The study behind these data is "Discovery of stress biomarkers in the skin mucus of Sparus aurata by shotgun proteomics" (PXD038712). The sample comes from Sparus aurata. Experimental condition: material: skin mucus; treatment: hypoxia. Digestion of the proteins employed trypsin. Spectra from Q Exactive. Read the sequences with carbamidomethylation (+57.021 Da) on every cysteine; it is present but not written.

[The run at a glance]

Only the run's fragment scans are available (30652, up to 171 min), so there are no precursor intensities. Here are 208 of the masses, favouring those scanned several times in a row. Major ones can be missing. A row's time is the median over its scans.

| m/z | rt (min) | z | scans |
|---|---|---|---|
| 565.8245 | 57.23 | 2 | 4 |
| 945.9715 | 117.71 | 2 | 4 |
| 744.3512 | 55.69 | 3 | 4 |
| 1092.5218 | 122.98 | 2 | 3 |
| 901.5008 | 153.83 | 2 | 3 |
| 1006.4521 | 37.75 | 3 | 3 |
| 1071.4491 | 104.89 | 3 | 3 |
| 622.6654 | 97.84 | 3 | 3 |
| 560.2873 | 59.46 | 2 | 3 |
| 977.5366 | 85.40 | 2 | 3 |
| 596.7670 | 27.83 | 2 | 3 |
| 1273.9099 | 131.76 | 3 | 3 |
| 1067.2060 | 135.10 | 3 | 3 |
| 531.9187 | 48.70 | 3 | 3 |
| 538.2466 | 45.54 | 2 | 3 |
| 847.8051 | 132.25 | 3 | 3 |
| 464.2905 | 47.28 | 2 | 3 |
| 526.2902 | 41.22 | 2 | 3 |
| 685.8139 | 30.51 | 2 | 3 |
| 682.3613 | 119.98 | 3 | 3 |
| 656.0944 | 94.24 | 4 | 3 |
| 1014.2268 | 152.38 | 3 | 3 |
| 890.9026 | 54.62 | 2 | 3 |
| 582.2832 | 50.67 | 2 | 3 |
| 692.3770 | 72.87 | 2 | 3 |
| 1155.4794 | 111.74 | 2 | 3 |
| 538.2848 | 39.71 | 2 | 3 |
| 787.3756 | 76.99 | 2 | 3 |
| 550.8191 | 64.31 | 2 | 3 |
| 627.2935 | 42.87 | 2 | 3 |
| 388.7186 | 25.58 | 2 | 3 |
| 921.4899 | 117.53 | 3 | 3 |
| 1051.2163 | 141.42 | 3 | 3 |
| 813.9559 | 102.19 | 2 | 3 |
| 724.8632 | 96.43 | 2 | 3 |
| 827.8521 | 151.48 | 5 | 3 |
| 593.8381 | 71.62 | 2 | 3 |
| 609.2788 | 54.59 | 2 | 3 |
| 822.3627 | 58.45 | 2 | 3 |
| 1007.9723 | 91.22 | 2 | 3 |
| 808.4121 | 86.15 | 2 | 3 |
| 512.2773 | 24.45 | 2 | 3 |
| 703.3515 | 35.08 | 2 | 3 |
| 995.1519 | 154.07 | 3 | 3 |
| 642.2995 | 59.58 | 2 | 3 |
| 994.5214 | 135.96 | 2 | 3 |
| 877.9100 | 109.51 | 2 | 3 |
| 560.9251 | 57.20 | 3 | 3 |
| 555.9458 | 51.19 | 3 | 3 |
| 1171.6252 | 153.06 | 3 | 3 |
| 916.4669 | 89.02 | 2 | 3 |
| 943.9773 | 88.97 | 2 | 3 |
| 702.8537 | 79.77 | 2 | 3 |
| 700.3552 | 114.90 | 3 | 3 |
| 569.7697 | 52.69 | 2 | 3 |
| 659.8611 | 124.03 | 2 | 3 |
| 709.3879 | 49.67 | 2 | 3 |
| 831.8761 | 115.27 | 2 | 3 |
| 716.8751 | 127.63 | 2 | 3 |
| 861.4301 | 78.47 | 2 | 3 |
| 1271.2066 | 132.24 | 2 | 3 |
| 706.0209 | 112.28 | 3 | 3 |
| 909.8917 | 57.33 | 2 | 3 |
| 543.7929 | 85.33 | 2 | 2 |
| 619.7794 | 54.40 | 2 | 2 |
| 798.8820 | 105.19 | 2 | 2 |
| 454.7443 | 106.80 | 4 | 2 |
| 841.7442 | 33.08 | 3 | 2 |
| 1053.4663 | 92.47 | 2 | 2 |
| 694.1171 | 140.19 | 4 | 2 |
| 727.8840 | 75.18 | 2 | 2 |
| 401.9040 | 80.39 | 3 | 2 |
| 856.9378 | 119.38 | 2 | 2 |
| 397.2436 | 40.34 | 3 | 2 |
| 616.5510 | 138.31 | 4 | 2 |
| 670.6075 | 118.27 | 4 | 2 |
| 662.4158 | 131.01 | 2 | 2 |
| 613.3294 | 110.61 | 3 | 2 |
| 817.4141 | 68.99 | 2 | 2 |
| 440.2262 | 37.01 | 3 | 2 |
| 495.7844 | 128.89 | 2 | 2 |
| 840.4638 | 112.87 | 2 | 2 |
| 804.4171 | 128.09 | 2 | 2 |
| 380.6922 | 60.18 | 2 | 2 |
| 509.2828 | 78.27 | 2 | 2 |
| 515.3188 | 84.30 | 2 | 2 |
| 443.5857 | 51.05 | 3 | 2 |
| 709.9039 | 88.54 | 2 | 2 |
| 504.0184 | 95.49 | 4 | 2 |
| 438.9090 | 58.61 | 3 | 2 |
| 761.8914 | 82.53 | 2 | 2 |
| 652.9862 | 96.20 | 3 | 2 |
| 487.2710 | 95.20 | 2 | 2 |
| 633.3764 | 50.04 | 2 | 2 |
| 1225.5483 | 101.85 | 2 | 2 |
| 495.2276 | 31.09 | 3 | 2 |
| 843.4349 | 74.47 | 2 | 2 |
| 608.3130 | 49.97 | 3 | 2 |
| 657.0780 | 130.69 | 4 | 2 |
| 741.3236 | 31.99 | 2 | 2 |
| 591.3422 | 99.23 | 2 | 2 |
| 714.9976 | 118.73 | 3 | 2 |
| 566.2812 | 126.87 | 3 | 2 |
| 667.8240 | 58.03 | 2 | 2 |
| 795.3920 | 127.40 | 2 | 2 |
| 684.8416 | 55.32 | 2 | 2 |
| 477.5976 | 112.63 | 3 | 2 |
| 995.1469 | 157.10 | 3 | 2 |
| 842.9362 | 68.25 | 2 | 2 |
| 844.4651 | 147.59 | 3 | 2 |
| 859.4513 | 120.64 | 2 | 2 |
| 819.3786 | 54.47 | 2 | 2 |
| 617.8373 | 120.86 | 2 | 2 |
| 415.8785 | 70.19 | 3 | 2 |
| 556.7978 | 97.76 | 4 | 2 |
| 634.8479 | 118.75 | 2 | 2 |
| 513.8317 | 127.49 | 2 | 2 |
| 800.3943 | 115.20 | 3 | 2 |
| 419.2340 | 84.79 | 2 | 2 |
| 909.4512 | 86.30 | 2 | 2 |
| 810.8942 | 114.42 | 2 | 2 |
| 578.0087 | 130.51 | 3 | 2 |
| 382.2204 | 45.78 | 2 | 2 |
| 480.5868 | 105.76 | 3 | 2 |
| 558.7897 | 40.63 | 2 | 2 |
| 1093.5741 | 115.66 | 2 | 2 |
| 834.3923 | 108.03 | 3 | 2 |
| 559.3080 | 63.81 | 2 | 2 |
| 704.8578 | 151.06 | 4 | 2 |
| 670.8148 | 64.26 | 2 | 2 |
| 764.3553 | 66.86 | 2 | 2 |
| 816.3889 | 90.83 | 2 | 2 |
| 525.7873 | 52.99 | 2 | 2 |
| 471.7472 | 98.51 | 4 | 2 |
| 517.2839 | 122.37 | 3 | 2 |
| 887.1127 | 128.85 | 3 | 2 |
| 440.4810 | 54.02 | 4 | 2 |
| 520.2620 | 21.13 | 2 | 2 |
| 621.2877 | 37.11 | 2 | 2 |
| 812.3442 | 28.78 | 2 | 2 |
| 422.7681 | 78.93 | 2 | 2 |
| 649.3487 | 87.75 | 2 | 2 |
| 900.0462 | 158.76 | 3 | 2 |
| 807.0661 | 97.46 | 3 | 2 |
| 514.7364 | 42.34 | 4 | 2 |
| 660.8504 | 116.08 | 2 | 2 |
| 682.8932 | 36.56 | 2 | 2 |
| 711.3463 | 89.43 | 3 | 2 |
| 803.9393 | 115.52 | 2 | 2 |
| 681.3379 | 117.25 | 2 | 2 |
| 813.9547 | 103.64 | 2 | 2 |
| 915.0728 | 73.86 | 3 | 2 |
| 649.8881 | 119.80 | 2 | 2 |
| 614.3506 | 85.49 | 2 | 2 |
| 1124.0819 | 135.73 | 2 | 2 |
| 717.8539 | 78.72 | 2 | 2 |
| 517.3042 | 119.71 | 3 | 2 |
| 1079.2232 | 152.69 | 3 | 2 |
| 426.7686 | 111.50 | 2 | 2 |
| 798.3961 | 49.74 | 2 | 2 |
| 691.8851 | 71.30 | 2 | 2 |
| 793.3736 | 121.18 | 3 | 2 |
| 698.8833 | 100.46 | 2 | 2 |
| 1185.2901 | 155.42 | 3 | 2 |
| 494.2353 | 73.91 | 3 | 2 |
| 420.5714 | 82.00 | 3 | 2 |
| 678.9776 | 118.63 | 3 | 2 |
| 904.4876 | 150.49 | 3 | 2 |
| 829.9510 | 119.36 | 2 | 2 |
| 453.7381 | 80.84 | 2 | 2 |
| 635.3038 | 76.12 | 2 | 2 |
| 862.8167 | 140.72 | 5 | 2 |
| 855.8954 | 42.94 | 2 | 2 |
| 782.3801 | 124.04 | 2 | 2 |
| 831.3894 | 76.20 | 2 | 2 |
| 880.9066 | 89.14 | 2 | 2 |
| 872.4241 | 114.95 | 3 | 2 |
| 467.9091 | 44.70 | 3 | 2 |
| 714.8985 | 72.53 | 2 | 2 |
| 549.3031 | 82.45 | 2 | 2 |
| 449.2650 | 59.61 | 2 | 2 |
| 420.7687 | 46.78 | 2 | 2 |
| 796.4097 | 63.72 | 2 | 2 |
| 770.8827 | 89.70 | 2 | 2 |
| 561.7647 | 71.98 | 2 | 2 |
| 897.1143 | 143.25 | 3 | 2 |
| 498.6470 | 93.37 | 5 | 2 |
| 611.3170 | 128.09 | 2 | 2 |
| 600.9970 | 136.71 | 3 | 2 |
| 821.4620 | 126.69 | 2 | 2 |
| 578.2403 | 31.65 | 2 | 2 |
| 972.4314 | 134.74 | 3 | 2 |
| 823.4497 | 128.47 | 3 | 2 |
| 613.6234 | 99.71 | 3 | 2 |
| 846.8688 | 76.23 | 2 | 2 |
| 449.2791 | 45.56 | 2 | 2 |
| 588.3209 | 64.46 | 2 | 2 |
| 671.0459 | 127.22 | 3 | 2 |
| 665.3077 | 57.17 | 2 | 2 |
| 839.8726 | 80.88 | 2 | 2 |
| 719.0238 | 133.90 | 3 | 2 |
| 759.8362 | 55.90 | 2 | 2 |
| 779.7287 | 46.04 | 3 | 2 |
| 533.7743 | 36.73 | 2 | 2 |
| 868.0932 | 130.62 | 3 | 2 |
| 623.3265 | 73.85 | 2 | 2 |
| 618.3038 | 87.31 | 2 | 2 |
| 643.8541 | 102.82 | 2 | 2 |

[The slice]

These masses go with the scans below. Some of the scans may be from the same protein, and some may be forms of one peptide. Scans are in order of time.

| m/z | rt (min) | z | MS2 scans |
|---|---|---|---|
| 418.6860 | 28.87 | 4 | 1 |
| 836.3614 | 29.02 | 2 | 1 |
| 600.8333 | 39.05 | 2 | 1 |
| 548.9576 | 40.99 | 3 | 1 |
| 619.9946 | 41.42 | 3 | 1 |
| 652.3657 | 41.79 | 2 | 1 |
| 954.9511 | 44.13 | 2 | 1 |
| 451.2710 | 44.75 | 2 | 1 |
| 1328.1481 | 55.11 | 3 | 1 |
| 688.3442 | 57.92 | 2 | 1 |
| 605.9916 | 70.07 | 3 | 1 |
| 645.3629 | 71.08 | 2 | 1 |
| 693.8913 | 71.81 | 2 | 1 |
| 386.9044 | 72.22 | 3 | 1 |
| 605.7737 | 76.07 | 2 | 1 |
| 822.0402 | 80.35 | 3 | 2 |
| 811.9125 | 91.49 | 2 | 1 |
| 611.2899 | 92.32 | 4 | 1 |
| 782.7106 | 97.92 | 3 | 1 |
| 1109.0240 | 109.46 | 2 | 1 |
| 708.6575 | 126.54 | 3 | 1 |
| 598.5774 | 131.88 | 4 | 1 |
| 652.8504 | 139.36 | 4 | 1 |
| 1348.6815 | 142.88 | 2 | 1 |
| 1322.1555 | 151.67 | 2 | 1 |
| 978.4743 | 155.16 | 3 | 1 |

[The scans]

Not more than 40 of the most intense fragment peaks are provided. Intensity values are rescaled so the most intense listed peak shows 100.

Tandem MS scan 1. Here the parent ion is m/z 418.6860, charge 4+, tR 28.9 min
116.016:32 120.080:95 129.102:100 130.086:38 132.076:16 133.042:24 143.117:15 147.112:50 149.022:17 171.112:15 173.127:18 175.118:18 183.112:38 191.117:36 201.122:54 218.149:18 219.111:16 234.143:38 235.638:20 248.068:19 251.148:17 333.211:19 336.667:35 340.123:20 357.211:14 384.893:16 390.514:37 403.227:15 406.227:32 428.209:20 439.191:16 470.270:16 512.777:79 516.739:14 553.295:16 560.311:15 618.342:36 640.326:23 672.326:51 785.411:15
Ion assignments: 129.102 (y1-H2O); 130.086 (y1-NH3); 133.042 (Imm-C(cam)); 147.112 (y1); 234.143 (y2); 235.638 (y4^2); 333.211 (y3); 336.667 (y6^2); 340.123 (int SDH); 390.514 (y10^3); 428.209 (y11^3); 439.191 (int SDHV); 470.270 (y4); 516.739 (y9^2); 672.326 (y6); 785.411 (y7)
Peptide: NCDIHSCISDHVSK [99%]
From: POF1B helix-loop-helix domain-containing protein (pof1b, A0A671VT07)
Probably co-isolated: LKDPCSFSTAK, 3+, precursor 418.55. Ions: 218.149 (y2); 357.211 (b3); 406.227 (y4); 553.295 (y5); 640.326 (y6)

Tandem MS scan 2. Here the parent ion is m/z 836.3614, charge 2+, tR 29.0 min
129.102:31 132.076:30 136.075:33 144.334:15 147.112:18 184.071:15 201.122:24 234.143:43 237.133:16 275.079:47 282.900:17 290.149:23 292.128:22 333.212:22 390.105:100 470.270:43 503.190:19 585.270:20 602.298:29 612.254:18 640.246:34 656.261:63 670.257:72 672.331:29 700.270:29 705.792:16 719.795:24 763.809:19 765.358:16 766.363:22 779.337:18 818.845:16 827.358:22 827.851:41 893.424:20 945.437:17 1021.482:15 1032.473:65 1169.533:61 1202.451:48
The same neutral mass as scan 1, in a different charge state and at about the same time. Shared peaks include scan 1's y1, y2, y3, y4 and y6.
Ion assignments: 129.102 (y1-H2O); 147.112 (y1); 201.122 (int IS); 234.143 (y2); 237.133 (int HV); 275.079 (b2); 333.212 (y3); 390.105 (b3); 470.270 (y4); 503.190 (b4); 585.270 (y10^2); 612.254 (a5); 640.246 (b5); 670.257 (b11^2); 672.331 (y6); 719.795 (b12^2); 779.337 (y13^2); 827.358 (prec-H2O^2); 827.851 (prec-NH3^2); 945.437 (y8); 1032.473 (y9); 1169.533 (y10); 1202.451 (b10)
Peptide: NCDIHSCISDHVSK [99%]
From: POF1B helix-loop-helix domain-containing protein (pof1b, A0A671VT07)

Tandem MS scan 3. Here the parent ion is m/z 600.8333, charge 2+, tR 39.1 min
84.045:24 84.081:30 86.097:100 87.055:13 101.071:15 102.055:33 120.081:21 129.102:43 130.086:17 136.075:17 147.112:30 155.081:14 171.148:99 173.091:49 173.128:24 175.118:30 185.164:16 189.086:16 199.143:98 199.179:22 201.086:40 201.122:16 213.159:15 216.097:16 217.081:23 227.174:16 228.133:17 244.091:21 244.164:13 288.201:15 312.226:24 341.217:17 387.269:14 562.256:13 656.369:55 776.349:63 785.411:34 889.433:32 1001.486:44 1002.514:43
Ion assignments: 84.045 (Imm-Q-NH3); 84.081 (Imm-K-NH3); 86.097 (Imm-L/I); 87.055 (Imm-N); 101.071 (Imm-Q); 129.102 (y1-H2O); 130.086 (y1-NH3); 147.112 (y1); 171.148 (a2); 185.164 (int VL-CO); 199.143 (b2); 199.179 (int LL-CO); 213.159 (int VL); 216.097 (int TN); 227.174 (int LL); 244.091 (int DQ); 312.226 (b3); 776.349 (y7); 889.433 (y8); 1002.514 (y9)
Peptide: VVLLTNDQGNK [90%]
From: Exosome complex exonuclease RRP44 (DIS3, A0A671TU16)
Probably co-isolated: AESEEGPDVLR, 2+, precursor 601.29. Ions: 175.118 (y1); 201.086 (b2); 288.201 (y2); 387.269 (y3); 656.369 (y6); 785.411 (y7); 1001.486 (y9)

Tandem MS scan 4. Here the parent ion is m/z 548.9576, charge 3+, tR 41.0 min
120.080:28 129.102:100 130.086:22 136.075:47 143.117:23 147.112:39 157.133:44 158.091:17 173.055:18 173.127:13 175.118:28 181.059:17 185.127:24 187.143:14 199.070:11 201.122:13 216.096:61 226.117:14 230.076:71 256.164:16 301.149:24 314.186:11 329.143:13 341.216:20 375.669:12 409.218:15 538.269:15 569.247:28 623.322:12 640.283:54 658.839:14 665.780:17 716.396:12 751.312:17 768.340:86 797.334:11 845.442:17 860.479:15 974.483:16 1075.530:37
Ion assignments: 129.102 (y1-H2O); 130.086 (y1-NH3); 147.112 (y1); 199.070 (b2-NH3); 216.096 (b2); 256.164 (int LAA); 538.269 (y9^2); 623.322 (y11^2); 658.839 (y12^2); 716.396 (y6); 845.442 (y7); 974.483 (y8); 1075.530 (y9)
Peptide: SQLAAVTEENEGLRK [99%]
From: Golgin A3 (GOLGA3, A0A671TGZ9)

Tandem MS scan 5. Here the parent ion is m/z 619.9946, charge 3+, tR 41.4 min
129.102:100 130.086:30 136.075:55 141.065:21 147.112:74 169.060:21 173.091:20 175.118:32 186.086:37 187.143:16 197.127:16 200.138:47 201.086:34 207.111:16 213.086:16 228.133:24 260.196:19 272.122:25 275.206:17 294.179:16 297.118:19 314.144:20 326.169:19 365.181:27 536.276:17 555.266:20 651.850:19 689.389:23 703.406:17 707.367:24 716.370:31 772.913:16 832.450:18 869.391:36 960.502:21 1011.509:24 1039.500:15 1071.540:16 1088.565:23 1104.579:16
Ion assignments: 129.102 (y1-H2O); 130.086 (y1-NH3); 147.112 (y1); 169.060 (b2-NH3); 186.086 (b2); 275.206 (y2); 297.118 (b3-NH3); 314.144 (b3); 536.276 (y9-NH3^2); 651.850 (y11^2); 703.406 (y6); 707.367 (y12-H2O^2); 716.370 (y12^2); 772.913 (y13^2); 832.450 (y7); 960.502 (y8); 1071.540 (y9-NH3); 1088.565 (y9)
Peptide: ANQIETLQQENNSLKK [99%]
From: Golgin A3 (GOLGA3, A0A671TGZ9)

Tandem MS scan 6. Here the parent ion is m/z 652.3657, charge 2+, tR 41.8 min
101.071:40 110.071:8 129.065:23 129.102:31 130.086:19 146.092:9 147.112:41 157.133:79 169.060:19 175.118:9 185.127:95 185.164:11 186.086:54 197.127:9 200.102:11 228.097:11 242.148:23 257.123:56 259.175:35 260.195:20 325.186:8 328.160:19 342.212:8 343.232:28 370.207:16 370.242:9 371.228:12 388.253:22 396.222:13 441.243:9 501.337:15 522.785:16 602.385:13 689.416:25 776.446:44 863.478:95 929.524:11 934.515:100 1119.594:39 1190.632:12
Ion assignments: 101.071 (Imm-Q); 129.065 (int AG); 129.102 (y1-H2O); 130.086 (y1-NH3); 147.112 (y1); 157.133 (a2); 185.127 (b2); 186.086 (int GQ); 200.102 (int QA); 242.148 (b3); 257.123 (int AGQ); 260.195 (y2); 328.160 (int AGQA); 342.212 (a4); 370.207 (b4); 370.242 (y3-H2O); 371.228 (y3-NH3); 388.253 (y3); 441.243 (b5); 501.337 (y4); 522.785 (y10-H2O^2); 602.385 (y5); 689.416 (y6); 776.446 (y7); 863.478 (y8); 934.515 (y9); 1119.594 (y11); 1190.632 (y12)
Peptide: LAGQASSSTLQIK [99%]
From: POF1B helix-loop-helix domain-containing protein (pof1b, A0A671VT07)

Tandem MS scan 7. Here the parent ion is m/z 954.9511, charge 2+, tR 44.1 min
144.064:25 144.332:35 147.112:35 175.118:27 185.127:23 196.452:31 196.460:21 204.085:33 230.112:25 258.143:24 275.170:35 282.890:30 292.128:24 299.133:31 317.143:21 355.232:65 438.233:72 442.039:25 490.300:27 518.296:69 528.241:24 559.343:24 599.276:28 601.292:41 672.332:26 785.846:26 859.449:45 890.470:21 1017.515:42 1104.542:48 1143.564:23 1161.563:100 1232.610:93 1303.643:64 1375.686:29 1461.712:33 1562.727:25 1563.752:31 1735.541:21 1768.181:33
Ion assignments: 147.112 (y1); 230.112 (int SAA); 299.133 (int SQT-H2O); 317.143 (int SQT); 559.343 (y5); 859.449 (y8); 1017.515 (y10); 1104.542 (y11); 1143.564 (y12-H2O); 1161.563 (y12); 1232.610 (y13); 1303.643 (y14); 1461.712 (y16)
Peptide: MSQTSAAAGSGTGDQGEILK [90%]
From: Thyroid hormone receptor interactor 11 (TRIP11, A0A671X5V3)

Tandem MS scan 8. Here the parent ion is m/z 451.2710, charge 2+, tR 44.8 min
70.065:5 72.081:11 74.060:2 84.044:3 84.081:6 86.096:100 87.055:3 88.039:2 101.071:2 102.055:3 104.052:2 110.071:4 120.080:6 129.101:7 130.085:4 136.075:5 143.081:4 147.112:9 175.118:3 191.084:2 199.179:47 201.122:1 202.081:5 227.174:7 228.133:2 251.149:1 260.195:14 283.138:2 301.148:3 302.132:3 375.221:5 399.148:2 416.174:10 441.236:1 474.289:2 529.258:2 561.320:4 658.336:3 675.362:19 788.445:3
Ion assignments: 72.081 (Imm-V); 84.081 (Imm-K-NH3); 86.096 (Imm-L/I); 87.055 (Imm-N); 88.039 (Imm-D); 129.101 (y1-H2O); 130.085 (y1-NH3); 147.112 (y1); 199.179 (a2); 202.081 (int NS); 227.174 (b2); 228.133 (int IN); 260.195 (y2); 283.138 (int NSV-H2O); 301.148 (int NSV); 302.132 (int SVD); 375.221 (y3); 416.174 (int NSVD); 474.289 (y4); 561.320 (y5); 658.336 (y6-NH3); 675.362 (y6); 788.445 (y7)
Peptide: LINSVDIK [99%]
From: WD repeat domain 1 (WDR1, A0A671UFW9)

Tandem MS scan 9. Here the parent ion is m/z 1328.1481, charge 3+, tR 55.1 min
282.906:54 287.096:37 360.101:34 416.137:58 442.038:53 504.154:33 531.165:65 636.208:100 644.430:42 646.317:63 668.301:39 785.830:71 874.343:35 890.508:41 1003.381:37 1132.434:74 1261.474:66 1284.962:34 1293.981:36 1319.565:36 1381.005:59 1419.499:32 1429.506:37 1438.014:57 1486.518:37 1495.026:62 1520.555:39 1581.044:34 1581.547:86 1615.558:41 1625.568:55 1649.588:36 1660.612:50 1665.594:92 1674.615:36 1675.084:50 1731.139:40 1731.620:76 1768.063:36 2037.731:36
Ion assignments: 287.096 (int NGD); 360.101 (int DED); 416.137 (int NGDE); 504.154 (y5-H2O); 636.208 (y6); 874.343 (b7); 1003.381 (b8); 1132.434 (b9); 1261.474 (b10); 1284.962 (b21-H2O^2); 1293.981 (b21^2); 1486.518 (b25-NH3^2); 1495.026 (b25^2); 1581.044 (b27^2); 1581.547 (b27^2+i); 1615.558 (b28-H2O^2); 1665.594 (b29-NH3^2); 1731.139 (b30^2)
Peptide: SQEREDEEEEEEEEEEGEHVEGDDDGDSVNGDEDS [90%]
From: Heterogeneous nuclear ribonucleoprotein C (LOC115572462, A0A671WNG3)

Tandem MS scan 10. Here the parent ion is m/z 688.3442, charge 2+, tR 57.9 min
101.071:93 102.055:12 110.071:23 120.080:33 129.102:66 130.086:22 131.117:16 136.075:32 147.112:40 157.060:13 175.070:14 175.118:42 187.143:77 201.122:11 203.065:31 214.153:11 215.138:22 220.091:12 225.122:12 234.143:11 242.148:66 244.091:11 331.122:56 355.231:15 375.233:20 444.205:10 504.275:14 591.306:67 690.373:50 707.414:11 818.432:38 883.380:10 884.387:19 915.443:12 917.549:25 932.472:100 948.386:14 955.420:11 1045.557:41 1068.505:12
Ion assignments: 101.071 (Imm-Q); 102.055 (Imm-E); 175.070 (a2); 175.118 (y1); 201.122 (int SL); 203.065 (b2); 214.153 (int QL-CO); 242.148 (int QL); 244.091 (int DQ); 331.122 (b3); 375.233 (y3); 444.205 (b4); 504.275 (y4); 591.306 (y5); 690.373 (y6); 818.432 (y7); 915.443 (y8-NH3); 932.472 (y8); 1045.557 (y9)
Peptide: SDQLNQVSESLR [99%]
From: Thyroid hormone receptor interactor 11 (TRIP11, A0A671X5V3)

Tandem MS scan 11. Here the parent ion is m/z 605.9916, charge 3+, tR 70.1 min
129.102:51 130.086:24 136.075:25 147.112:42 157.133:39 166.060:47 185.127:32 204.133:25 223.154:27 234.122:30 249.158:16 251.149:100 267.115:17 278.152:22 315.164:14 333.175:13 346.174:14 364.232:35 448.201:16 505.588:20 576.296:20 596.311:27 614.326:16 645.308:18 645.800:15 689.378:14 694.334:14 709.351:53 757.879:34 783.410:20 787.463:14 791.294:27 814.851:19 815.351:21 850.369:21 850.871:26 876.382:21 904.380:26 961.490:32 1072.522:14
Ion assignments: 129.102 (y1-H2O); 130.086 (y1-NH3); 136.075 (Imm-Y); 147.112 (y1); 204.133 (y2); 223.154 (a2); 251.149 (b2); 315.164 (y3-H2O); 333.175 (y3); 364.232 (b3); 448.201 (y4); 576.296 (y5); 596.311 (b5-H2O); 614.326 (b5); 689.378 (y6); 783.410 (y14^2); 961.490 (y9); 1072.522 (y10-NH3)
Peptide: IHLYSIQGNTLKDEGK [99%]
From: WD repeat domain 1 (WDR1, A0A671UFW9)

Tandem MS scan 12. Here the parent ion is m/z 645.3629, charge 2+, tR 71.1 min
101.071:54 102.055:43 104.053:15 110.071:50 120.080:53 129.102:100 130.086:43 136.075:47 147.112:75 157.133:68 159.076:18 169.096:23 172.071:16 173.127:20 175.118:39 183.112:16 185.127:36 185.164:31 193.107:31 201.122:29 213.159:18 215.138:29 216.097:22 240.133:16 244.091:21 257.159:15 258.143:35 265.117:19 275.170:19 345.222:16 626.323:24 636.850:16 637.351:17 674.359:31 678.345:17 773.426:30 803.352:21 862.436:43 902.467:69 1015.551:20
Ion assignments: 101.071 (Imm-Q); 102.055 (Imm-E); 120.080 (Imm-F); 129.102 (y1-H2O); 130.086 (y1-NH3); 147.112 (y1); 257.159 (y2-H2O); 258.143 (y2-NH3); 275.170 (y2); 636.850 (prec-NH3^2); 637.351 (prec-NH3^2+i); 674.359 (b5); 773.426 (b6); 902.467 (b7); 1015.551 (b8)
Peptide: RQEFLVELQK [99%]
From: Septin (SEPTIN10, A0A671WK05)

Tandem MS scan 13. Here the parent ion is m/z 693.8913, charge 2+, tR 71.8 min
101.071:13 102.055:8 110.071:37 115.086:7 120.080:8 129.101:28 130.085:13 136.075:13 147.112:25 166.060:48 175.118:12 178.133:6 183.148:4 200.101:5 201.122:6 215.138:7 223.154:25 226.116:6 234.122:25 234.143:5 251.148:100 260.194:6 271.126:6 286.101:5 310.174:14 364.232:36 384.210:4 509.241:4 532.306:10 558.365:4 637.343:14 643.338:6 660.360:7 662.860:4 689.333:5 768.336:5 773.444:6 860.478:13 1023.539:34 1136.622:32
Against scan 11, this peptide measures about 429.18 Da lighter. The peaks in common include scan 11's b2, b3 and y1. Shifted by that mass: that scan's y6 to 260.194 (y2 here), y9 to 532.306 (y5 here).
Ion assignments: 101.071 (Imm-Q); 110.071 (Imm-H); 129.101 (y1-H2O); 130.085 (y1-NH3); 136.075 (Imm-Y); 147.112 (y1); 201.122 (int SI); 215.138 (int TL); 223.154 (a2); 251.148 (b2); 260.194 (y2); 364.232 (b3); 532.306 (y5); 637.343 (y11^2); 643.338 (y6-NH3); 660.360 (y6); 773.444 (y7); 860.478 (y8); 1023.539 (y9); 1136.622 (y10)
Peptide: IHLYSIQGNTLK [99%]
From: WD repeat domain 1 (WDR1, A0A671UFW9)

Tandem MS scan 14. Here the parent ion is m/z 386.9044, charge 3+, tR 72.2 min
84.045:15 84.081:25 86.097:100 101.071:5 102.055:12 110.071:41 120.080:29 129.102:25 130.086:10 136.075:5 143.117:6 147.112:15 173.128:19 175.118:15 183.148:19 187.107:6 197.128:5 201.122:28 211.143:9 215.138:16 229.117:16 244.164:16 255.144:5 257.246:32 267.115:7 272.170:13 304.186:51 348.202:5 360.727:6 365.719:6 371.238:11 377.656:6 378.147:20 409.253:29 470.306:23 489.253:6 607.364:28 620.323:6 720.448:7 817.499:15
Ion assignments: 84.045 (Imm-E-H2O); 86.097 (Imm-L/I); 102.055 (Imm-E); 110.071 (Imm-H); 175.118 (y1); 183.148 (int IP-CO); 197.128 (int VP); 201.122 (a2); 211.143 (int IP); 229.117 (b2); 255.144 (y2-NH3); 272.170 (y2); 304.186 (y5^2); 348.202 (int PIH); 360.727 (y6^2); 371.238 (y3); 409.253 (y7^2); 470.306 (y4); 607.364 (y5); 720.448 (y6); 817.499 (y7)
Peptide: VEIPIHVVPR [99%]
From: BRCA1/BRCA2-containing complex subunit 3 (BRCC3, A0A671VMT1)

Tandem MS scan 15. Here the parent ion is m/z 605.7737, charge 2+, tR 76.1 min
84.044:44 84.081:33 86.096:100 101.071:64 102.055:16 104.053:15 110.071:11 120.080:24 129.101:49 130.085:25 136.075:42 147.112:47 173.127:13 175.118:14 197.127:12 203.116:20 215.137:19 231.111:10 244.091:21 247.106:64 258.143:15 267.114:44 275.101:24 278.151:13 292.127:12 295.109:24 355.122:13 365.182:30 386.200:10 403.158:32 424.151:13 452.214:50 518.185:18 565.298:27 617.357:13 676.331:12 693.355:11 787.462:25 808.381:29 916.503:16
Ion assignments: 84.044 (a1); 84.081 (Imm-K-NH3); 86.096 (Imm-L/I); 101.071 (Imm-Q); 104.053 (Imm-M); 129.101 (y1-H2O); 130.085 (y1-NH3); 136.075 (Imm-Y); 147.112 (y1); 244.091 (int QD); 247.106 (a2); 275.101 (b2); 278.151 (y2); 292.127 (int YQ); 365.182 (y3); 403.158 (b3); 452.214 (y4); 518.185 (b4); 565.298 (y5); 676.331 (y6-NH3); 693.355 (y6); 808.381 (y7)
Peptide: [Gln->pyro-Glu]-QYQDQLSSMK [99%]
From: POF1B helix-loop-helix domain-containing protein (pof1b, A0A671VT07)
Probably co-isolated: M[Oxidation]FEGLTLQQK, 2+, precursor 605.81. Ions: 295.109 (b2); 424.151 (b3); 617.357 (y5); 787.462 (y7); 916.503 (y8)

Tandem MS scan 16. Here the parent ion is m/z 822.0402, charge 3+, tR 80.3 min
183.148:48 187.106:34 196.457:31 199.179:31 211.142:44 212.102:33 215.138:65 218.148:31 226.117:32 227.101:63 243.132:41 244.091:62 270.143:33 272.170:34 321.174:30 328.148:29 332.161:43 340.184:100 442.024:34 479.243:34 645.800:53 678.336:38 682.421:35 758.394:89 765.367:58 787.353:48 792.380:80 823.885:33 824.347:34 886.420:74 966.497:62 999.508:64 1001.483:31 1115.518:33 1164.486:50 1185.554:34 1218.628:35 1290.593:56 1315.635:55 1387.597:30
Ion assignments: nothing assigned
Peptide: unassigned

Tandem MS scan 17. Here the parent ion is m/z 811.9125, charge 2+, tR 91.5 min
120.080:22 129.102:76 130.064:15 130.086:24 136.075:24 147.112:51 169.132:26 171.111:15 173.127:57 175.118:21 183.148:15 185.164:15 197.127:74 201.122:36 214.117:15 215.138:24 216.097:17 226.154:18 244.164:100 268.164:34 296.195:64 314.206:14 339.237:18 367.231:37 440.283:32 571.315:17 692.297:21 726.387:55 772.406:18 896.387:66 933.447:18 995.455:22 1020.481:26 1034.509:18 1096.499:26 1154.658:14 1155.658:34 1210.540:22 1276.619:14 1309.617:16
Ion assignments: 120.080 (Imm-F); 129.102 (y1-H2O); 130.086 (y1-NH3); 147.112 (y1); 197.127 (b2-H2O); 215.138 (b2); 296.195 (b3-H2O); 314.206 (b3); 692.297 (y6); 896.387 (y8); 995.455 (y9); 1096.499 (y10); 1210.540 (y11); 1309.617 (y12)
Peptide: LTVVNTVGFGDQMNK [99%]
From: Septin (SEPTIN10, A0A671WK05)

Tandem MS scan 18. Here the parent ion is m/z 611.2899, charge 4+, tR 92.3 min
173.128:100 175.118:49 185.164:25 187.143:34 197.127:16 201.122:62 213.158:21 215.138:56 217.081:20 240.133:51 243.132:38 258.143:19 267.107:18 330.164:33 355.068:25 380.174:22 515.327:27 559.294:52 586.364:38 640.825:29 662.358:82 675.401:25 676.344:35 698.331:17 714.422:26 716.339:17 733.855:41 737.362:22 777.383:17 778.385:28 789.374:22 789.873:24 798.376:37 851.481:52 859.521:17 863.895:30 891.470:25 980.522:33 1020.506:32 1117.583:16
Ion assignments: 175.118 (y1); 215.138 (int LE-CO); 217.081 (int ES); 240.133 (b2-H2O); 243.132 (int LE); 258.143 (b2); 267.107 (int HE); 330.164 (int LES); 515.327 (y4); 559.294 (y9^2); 586.364 (y5); 640.825 (y10^2); 676.344 (y11^2); 698.331 (b6-H2O); 714.422 (y6); 716.339 (b6); 733.855 (y12^2); 789.374 (y13-H2O^2); 789.873 (y13-H2O^2+i); 798.376 (y13^2); 851.481 (y7); 863.895 (y14^2); 980.522 (y8); 1117.583 (y9)
Peptide: EKLESEMEDAYHEHQANLLR [99%]
From: Splicing factor proline/glutamine-rich (sfpq, A0A671YVS8)

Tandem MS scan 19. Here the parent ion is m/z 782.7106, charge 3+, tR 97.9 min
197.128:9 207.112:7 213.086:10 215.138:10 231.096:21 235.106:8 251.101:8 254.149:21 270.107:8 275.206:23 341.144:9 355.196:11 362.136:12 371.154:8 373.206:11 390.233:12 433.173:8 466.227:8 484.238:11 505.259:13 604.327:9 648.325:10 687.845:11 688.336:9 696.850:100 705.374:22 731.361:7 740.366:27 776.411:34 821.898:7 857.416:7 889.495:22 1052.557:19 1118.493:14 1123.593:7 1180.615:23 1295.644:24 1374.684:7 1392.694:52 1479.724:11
Ion assignments: 197.128 (int TI-H2O); 207.112 (int AY-CO); 213.086 (int PN[Deamidated]); 215.138 (int TI); 231.096 (int TE); 235.106 (int AY); 251.101 (int YS); 254.149 (b3-H2O); 270.107 (int PN[Deamidated]G); 275.206 (y2); 341.144 (int PN[Deamidated]GA); 355.196 (b4-H2O); 362.136 (int TEM); 373.206 (b4); 390.233 (y3); 433.173 (int TEMA); 484.238 (b5-H2O); 505.259 (y4); 604.327 (y5); 648.325 (y12^2); 687.845 (y13-H2O^2); 688.336 (y13-NH3^2); 696.850 (y13^2); 705.374 (y6); 731.361 (y14-H2O^2); 740.366 (y14^2); 776.411 (y7); 821.898 (y15^2); 857.416 (y16^2); 889.495 (y8); 1052.557 (y9); 1123.593 (y10); 1180.615 (y11); 1295.644 (y12); 1374.684 (y13-H2O); 1392.694 (y13); 1479.724 (y14)
Peptide: GTITEMAYSPN[Deamidated]GAYLATVDDKK [99%]
From: WD repeat domain 1 (WDR1, A0A671UFW9)

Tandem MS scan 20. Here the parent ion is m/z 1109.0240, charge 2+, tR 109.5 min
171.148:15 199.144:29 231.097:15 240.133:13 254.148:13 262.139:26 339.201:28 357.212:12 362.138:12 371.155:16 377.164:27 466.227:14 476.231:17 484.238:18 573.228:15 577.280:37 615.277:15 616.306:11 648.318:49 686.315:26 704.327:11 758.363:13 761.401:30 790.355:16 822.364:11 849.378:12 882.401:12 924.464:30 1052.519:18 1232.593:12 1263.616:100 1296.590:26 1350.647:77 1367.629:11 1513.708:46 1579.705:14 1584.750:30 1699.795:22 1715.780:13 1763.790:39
Ion assignments: 231.097 (int TE); 254.148 (b3-H2O); 262.139 (y2); 362.138 (int TEM); 377.164 (y3); 476.231 (y4); 484.238 (b5-H2O); 577.280 (y5); 615.277 (b6-H2O); 616.306 (int PNGAYL); 648.318 (y6); 686.315 (b7-H2O); 704.327 (b7); 761.401 (y7); 849.378 (b8-H2O); 924.464 (y8); 1052.519 (y10); 1263.616 (y12); 1350.647 (y13); 1513.708 (y14); 1584.750 (y15); 1715.780 (y16)
Peptide: GTITEMAYSPNGAYLATVDDK [99%]
From: WD repeat domain 1 (WDR1, A0A671UFW9)

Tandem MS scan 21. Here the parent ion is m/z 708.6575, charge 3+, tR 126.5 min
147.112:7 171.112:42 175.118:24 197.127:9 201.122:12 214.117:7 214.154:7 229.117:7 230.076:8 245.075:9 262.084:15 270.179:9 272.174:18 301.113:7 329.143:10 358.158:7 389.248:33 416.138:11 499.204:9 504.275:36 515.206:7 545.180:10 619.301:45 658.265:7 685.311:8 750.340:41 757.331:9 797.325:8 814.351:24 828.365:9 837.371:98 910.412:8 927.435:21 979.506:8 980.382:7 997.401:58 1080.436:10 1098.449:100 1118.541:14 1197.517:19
Ion assignments: 171.112 (b2); 175.118 (y1); 201.122 (int VT); 214.117 (int VN); 230.076 (int ND); 245.075 (int DE); 262.084 (int TC); 270.179 (b3); 301.113 (int NDA); 329.143 (int VND); 358.158 (int DEL); 389.248 (y3); 416.138 (int NDAD); 499.204 (y8^2); 504.275 (y4); 619.301 (y5); 685.311 (b7); 750.340 (y6); 797.325 (b8-NH3); 814.351 (b8); 837.371 (y7); 910.412 (b9-NH3); 927.435 (b9); 980.382 (y8-NH3); 997.401 (y8); 1080.436 (y9-H2O); 1098.449 (y9); 1197.517 (y10)
Peptide: AVVNDADELVTCSMDDTLR [99%]
From: WD repeat domain 1 (WDR1, A0A671UFW9)

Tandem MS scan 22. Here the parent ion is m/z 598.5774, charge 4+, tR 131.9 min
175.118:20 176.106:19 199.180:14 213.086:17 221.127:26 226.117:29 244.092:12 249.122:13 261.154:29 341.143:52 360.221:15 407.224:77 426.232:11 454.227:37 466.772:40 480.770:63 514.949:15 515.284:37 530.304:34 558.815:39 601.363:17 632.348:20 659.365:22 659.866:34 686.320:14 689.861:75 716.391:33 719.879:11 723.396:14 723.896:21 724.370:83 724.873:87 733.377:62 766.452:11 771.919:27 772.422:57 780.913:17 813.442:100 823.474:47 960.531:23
Ion assignments: 213.086 (int PD); 244.092 (int DQ); 261.154 (y2); 341.143 (int PDQ); 360.221 (y3); 407.224 (y7^2); 454.227 (int LPDQ); 480.770 (b10^2); 530.304 (b11^2); 558.815 (b12^2); 601.363 (y5); 632.348 (b13^2); 689.861 (b14^2); 716.391 (y6); 724.370 (b15-H2O^2); 724.873 (b15-H2O^2+i); 733.377 (b15^2); 766.452 (b8); 780.913 (b16-H2O^2); 813.442 (y7); 823.474 (b9); 960.531 (b10)
Peptide: GARPLSLAGHVGFDSLPDQLVNK [99%]
From: Septin (SEPTIN10, A0A671WK05)

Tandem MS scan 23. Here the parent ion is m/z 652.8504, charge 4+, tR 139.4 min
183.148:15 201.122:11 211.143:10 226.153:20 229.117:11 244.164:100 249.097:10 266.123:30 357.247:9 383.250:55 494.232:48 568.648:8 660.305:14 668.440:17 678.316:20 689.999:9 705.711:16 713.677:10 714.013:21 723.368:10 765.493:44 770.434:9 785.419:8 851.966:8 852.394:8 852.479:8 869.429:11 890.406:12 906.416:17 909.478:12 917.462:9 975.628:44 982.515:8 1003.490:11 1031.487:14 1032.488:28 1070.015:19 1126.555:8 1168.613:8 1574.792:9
Ion assignments: 183.148 (int LP-CO); 201.122 (int SI); 211.143 (int LP); 226.153 (y2-H2O); 229.117 (int LD); 244.164 (y2); 249.097 (b2-NH3); 266.123 (b2); 357.247 (y3); 494.232 (b4); 660.305 (b6-H2O); 678.316 (b6); 689.999 (b17^3); 705.711 (y18^3); 713.677 (b18^3); 714.013 (b18^3+i); 770.434 (y13^2); 851.966 (y14^2); 906.416 (b8); 909.478 (y15^2); 1070.015 (b18^2); 1126.555 (b19^2)
Peptide: HQLDPSIDYKVEREEVEALLPK [90%]
From: POF1B helix-loop-helix domain-containing protein (pof1b, A0A671VT07)

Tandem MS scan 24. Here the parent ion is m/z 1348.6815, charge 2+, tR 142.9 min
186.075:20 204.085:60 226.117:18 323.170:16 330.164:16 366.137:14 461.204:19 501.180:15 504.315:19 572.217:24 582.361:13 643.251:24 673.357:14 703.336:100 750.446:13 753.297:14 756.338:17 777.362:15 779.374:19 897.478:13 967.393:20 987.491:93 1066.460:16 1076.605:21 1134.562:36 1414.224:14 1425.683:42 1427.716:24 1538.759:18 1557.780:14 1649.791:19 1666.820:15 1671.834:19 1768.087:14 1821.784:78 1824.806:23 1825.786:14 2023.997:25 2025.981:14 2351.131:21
Ion assignments: 330.164 (int SEL); 461.204 (b4); 673.357 (b6); 777.362 (y7); 987.491 (y9); 1134.562 (y10); 1425.683 (y12); 1538.759 (y13); 1649.791 (y14-NH3); 1666.820 (y14); 2023.997 (y18)
Peptide: IMSELVSNGVQIYQFPLDDETVAK [90%]
From: Septin (SEPTIN10, A0A671WK05)

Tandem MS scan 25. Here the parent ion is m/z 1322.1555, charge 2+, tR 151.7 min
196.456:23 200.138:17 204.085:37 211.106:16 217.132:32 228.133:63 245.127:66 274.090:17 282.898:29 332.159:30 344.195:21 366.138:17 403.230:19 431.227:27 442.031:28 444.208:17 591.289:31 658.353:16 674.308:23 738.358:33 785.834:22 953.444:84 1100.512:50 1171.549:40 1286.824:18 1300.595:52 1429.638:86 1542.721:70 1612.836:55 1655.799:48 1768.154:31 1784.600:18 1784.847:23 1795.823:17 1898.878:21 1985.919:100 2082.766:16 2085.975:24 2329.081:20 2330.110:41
Ion assignments: 200.138 (a2); 211.106 (b2-NH3); 217.132 (int PF-CO); 228.133 (b2); 245.127 (int PF); 332.159 (int SPF); 344.195 (int PFV); 403.230 (y3); 431.227 (int SPFV); 444.208 (int SNEL); 591.289 (y5); 658.353 (b6); 674.308 (int PFVSNE); 738.358 (y6); 953.444 (y8); 1100.512 (y9); 1171.549 (y10); 1300.595 (y11); 1429.638 (y12); 1542.721 (y13); 1655.799 (y14); 1784.847 (y15); 1898.878 (y16); 1985.919 (y17); 2329.081 (y20)
Peptide: NLSPFVSNELLEEAFSQFGMVER [90%]
From: Splicing factor proline/glutamine-rich (sfpq, A0A671YVS8)

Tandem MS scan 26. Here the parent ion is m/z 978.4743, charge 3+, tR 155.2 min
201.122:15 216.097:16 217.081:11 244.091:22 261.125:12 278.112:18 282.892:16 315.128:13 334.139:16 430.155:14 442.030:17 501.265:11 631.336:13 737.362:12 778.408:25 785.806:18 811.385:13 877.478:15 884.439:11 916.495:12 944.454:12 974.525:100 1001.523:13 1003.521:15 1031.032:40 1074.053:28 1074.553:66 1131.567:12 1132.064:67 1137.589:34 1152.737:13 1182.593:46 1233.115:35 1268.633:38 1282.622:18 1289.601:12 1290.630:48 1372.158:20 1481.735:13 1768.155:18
Ion assignments: 216.097 (a2); 244.091 (b2); 315.128 (b3); 430.155 (b4); 631.336 (y5); 778.408 (y6); 877.478 (y7); 974.525 (y8); 1137.589 (y9); 1268.633 (y10); 1289.601 (b13); 1481.735 (y12)
Peptide: NEADTASVVSMALYNVMYPVFNQLEK [90%]
From: Programmed cell death 10a (PDCD10, A0A671Y9F4)

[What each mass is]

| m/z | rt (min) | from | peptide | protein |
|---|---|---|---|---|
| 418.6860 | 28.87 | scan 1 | NCDIHSCISDHVSK | pof1b |
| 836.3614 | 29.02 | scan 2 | NCDIHSCISDHVSK | pof1b |
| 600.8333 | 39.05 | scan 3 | VVLLTNDQGNK | DIS3 |
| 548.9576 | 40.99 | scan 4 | SQLAAVTEENEGLRK | GOLGA3 |
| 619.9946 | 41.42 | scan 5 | ANQIETLQQENNSLKK | GOLGA3 |
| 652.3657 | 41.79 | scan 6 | LAGQASSSTLQIK | pof1b |
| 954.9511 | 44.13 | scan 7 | MSQTSAAAGSGTGDQGEILK | TRIP11 |
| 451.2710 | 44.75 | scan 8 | LINSVDIK | WDR1 |
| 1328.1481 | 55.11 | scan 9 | SQEREDEEEEEEEEEEGEHVEGDDDGDSVNGDEDS | Heterogeneous nuclear ribonucleoprotein C (A0A671WNG3) |
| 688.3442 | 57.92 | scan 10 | SDQLNQVSESLR | TRIP11 |
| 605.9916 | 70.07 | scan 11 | IHLYSIQGNTLKDEGK | WDR1 |
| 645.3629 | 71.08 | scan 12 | RQEFLVELQK | SEPTIN10 |
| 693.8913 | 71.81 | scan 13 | IHLYSIQGNTLK | WDR1 |
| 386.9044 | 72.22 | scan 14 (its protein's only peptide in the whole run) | VEIPIHVVPR | BRCC3 (rests on one peptide) |
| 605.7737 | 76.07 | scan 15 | [Gln->pyro-Glu]-QYQDQLSSMK | pof1b |
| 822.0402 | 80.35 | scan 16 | unknown | - |
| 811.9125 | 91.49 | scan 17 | LTVVNTVGFGDQMNK | SEPTIN10 |
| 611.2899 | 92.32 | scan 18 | EKLESEMEDAYHEHQANLLR | sfpq |
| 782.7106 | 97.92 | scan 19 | GTITEMAYSPN[Deamidated]GAYLATVDDKK | WDR1 |
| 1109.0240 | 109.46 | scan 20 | GTITEMAYSPNGAYLATVDDK | WDR1 |
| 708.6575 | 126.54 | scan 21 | AVVNDADELVTCSMDDTLR | WDR1 |
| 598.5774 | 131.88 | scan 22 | GARPLSLAGHVGFDSLPDQLVNK | SEPTIN10 |
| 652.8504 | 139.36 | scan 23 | HQLDPSIDYKVEREEVEALLPK | pof1b |
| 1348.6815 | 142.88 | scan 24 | IMSELVSNGVQIYQFPLDDETVAK | SEPTIN10 |
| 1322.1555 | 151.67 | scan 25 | NLSPFVSNELLEEAFSQFGMVER | sfpq |
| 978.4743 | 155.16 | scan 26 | NEADTASVVSMALYNVMYPVFNQLEK | PDCD10 |

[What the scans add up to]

- Scans 1, 2, 6, 15 and 23: 4 peptides of POF1B helix-loop-helix domain-containing protein (pof1b, A0A671VT07). These scans cover residues 17-30, 36-57, 193-205 and 212-221 of its 348 residues.
- Scans 4 and 5: 2 peptides of Golgin A3 (GOLGA3, A0A671TGZ9). These scans cover residues 859-874 and 982-996 of its 1538 residues.
- Scans 7 and 10: 2 peptides of Thyroid hormone receptor interactor 11 (TRIP11, A0A671X5V3). These scans cover residues 208-227 and 1408-1419 of its 1967 residues.
- Scans 8, 11, 13, 19, 20 and 21: 6 peptides of WD repeat domain 1 (WDR1, A0A671UFW9). These scans cover residues 147-154, 371-389, 469-484 and 490-511 of its 602 residues.
- Scans 12, 17, 22 and 24: 4 peptides of Septin (SEPTIN10, A0A671WK05). These scans cover residues 13-35, 97-111, 201-224 and 328-337 of its 431 residues.
- Scans 18 and 25: 2 peptides of Splicing factor proline/glutamine-rich (sfpq, A0A671YVS8). These scans cover residues 363-385 and 503-522 of its 676 residues.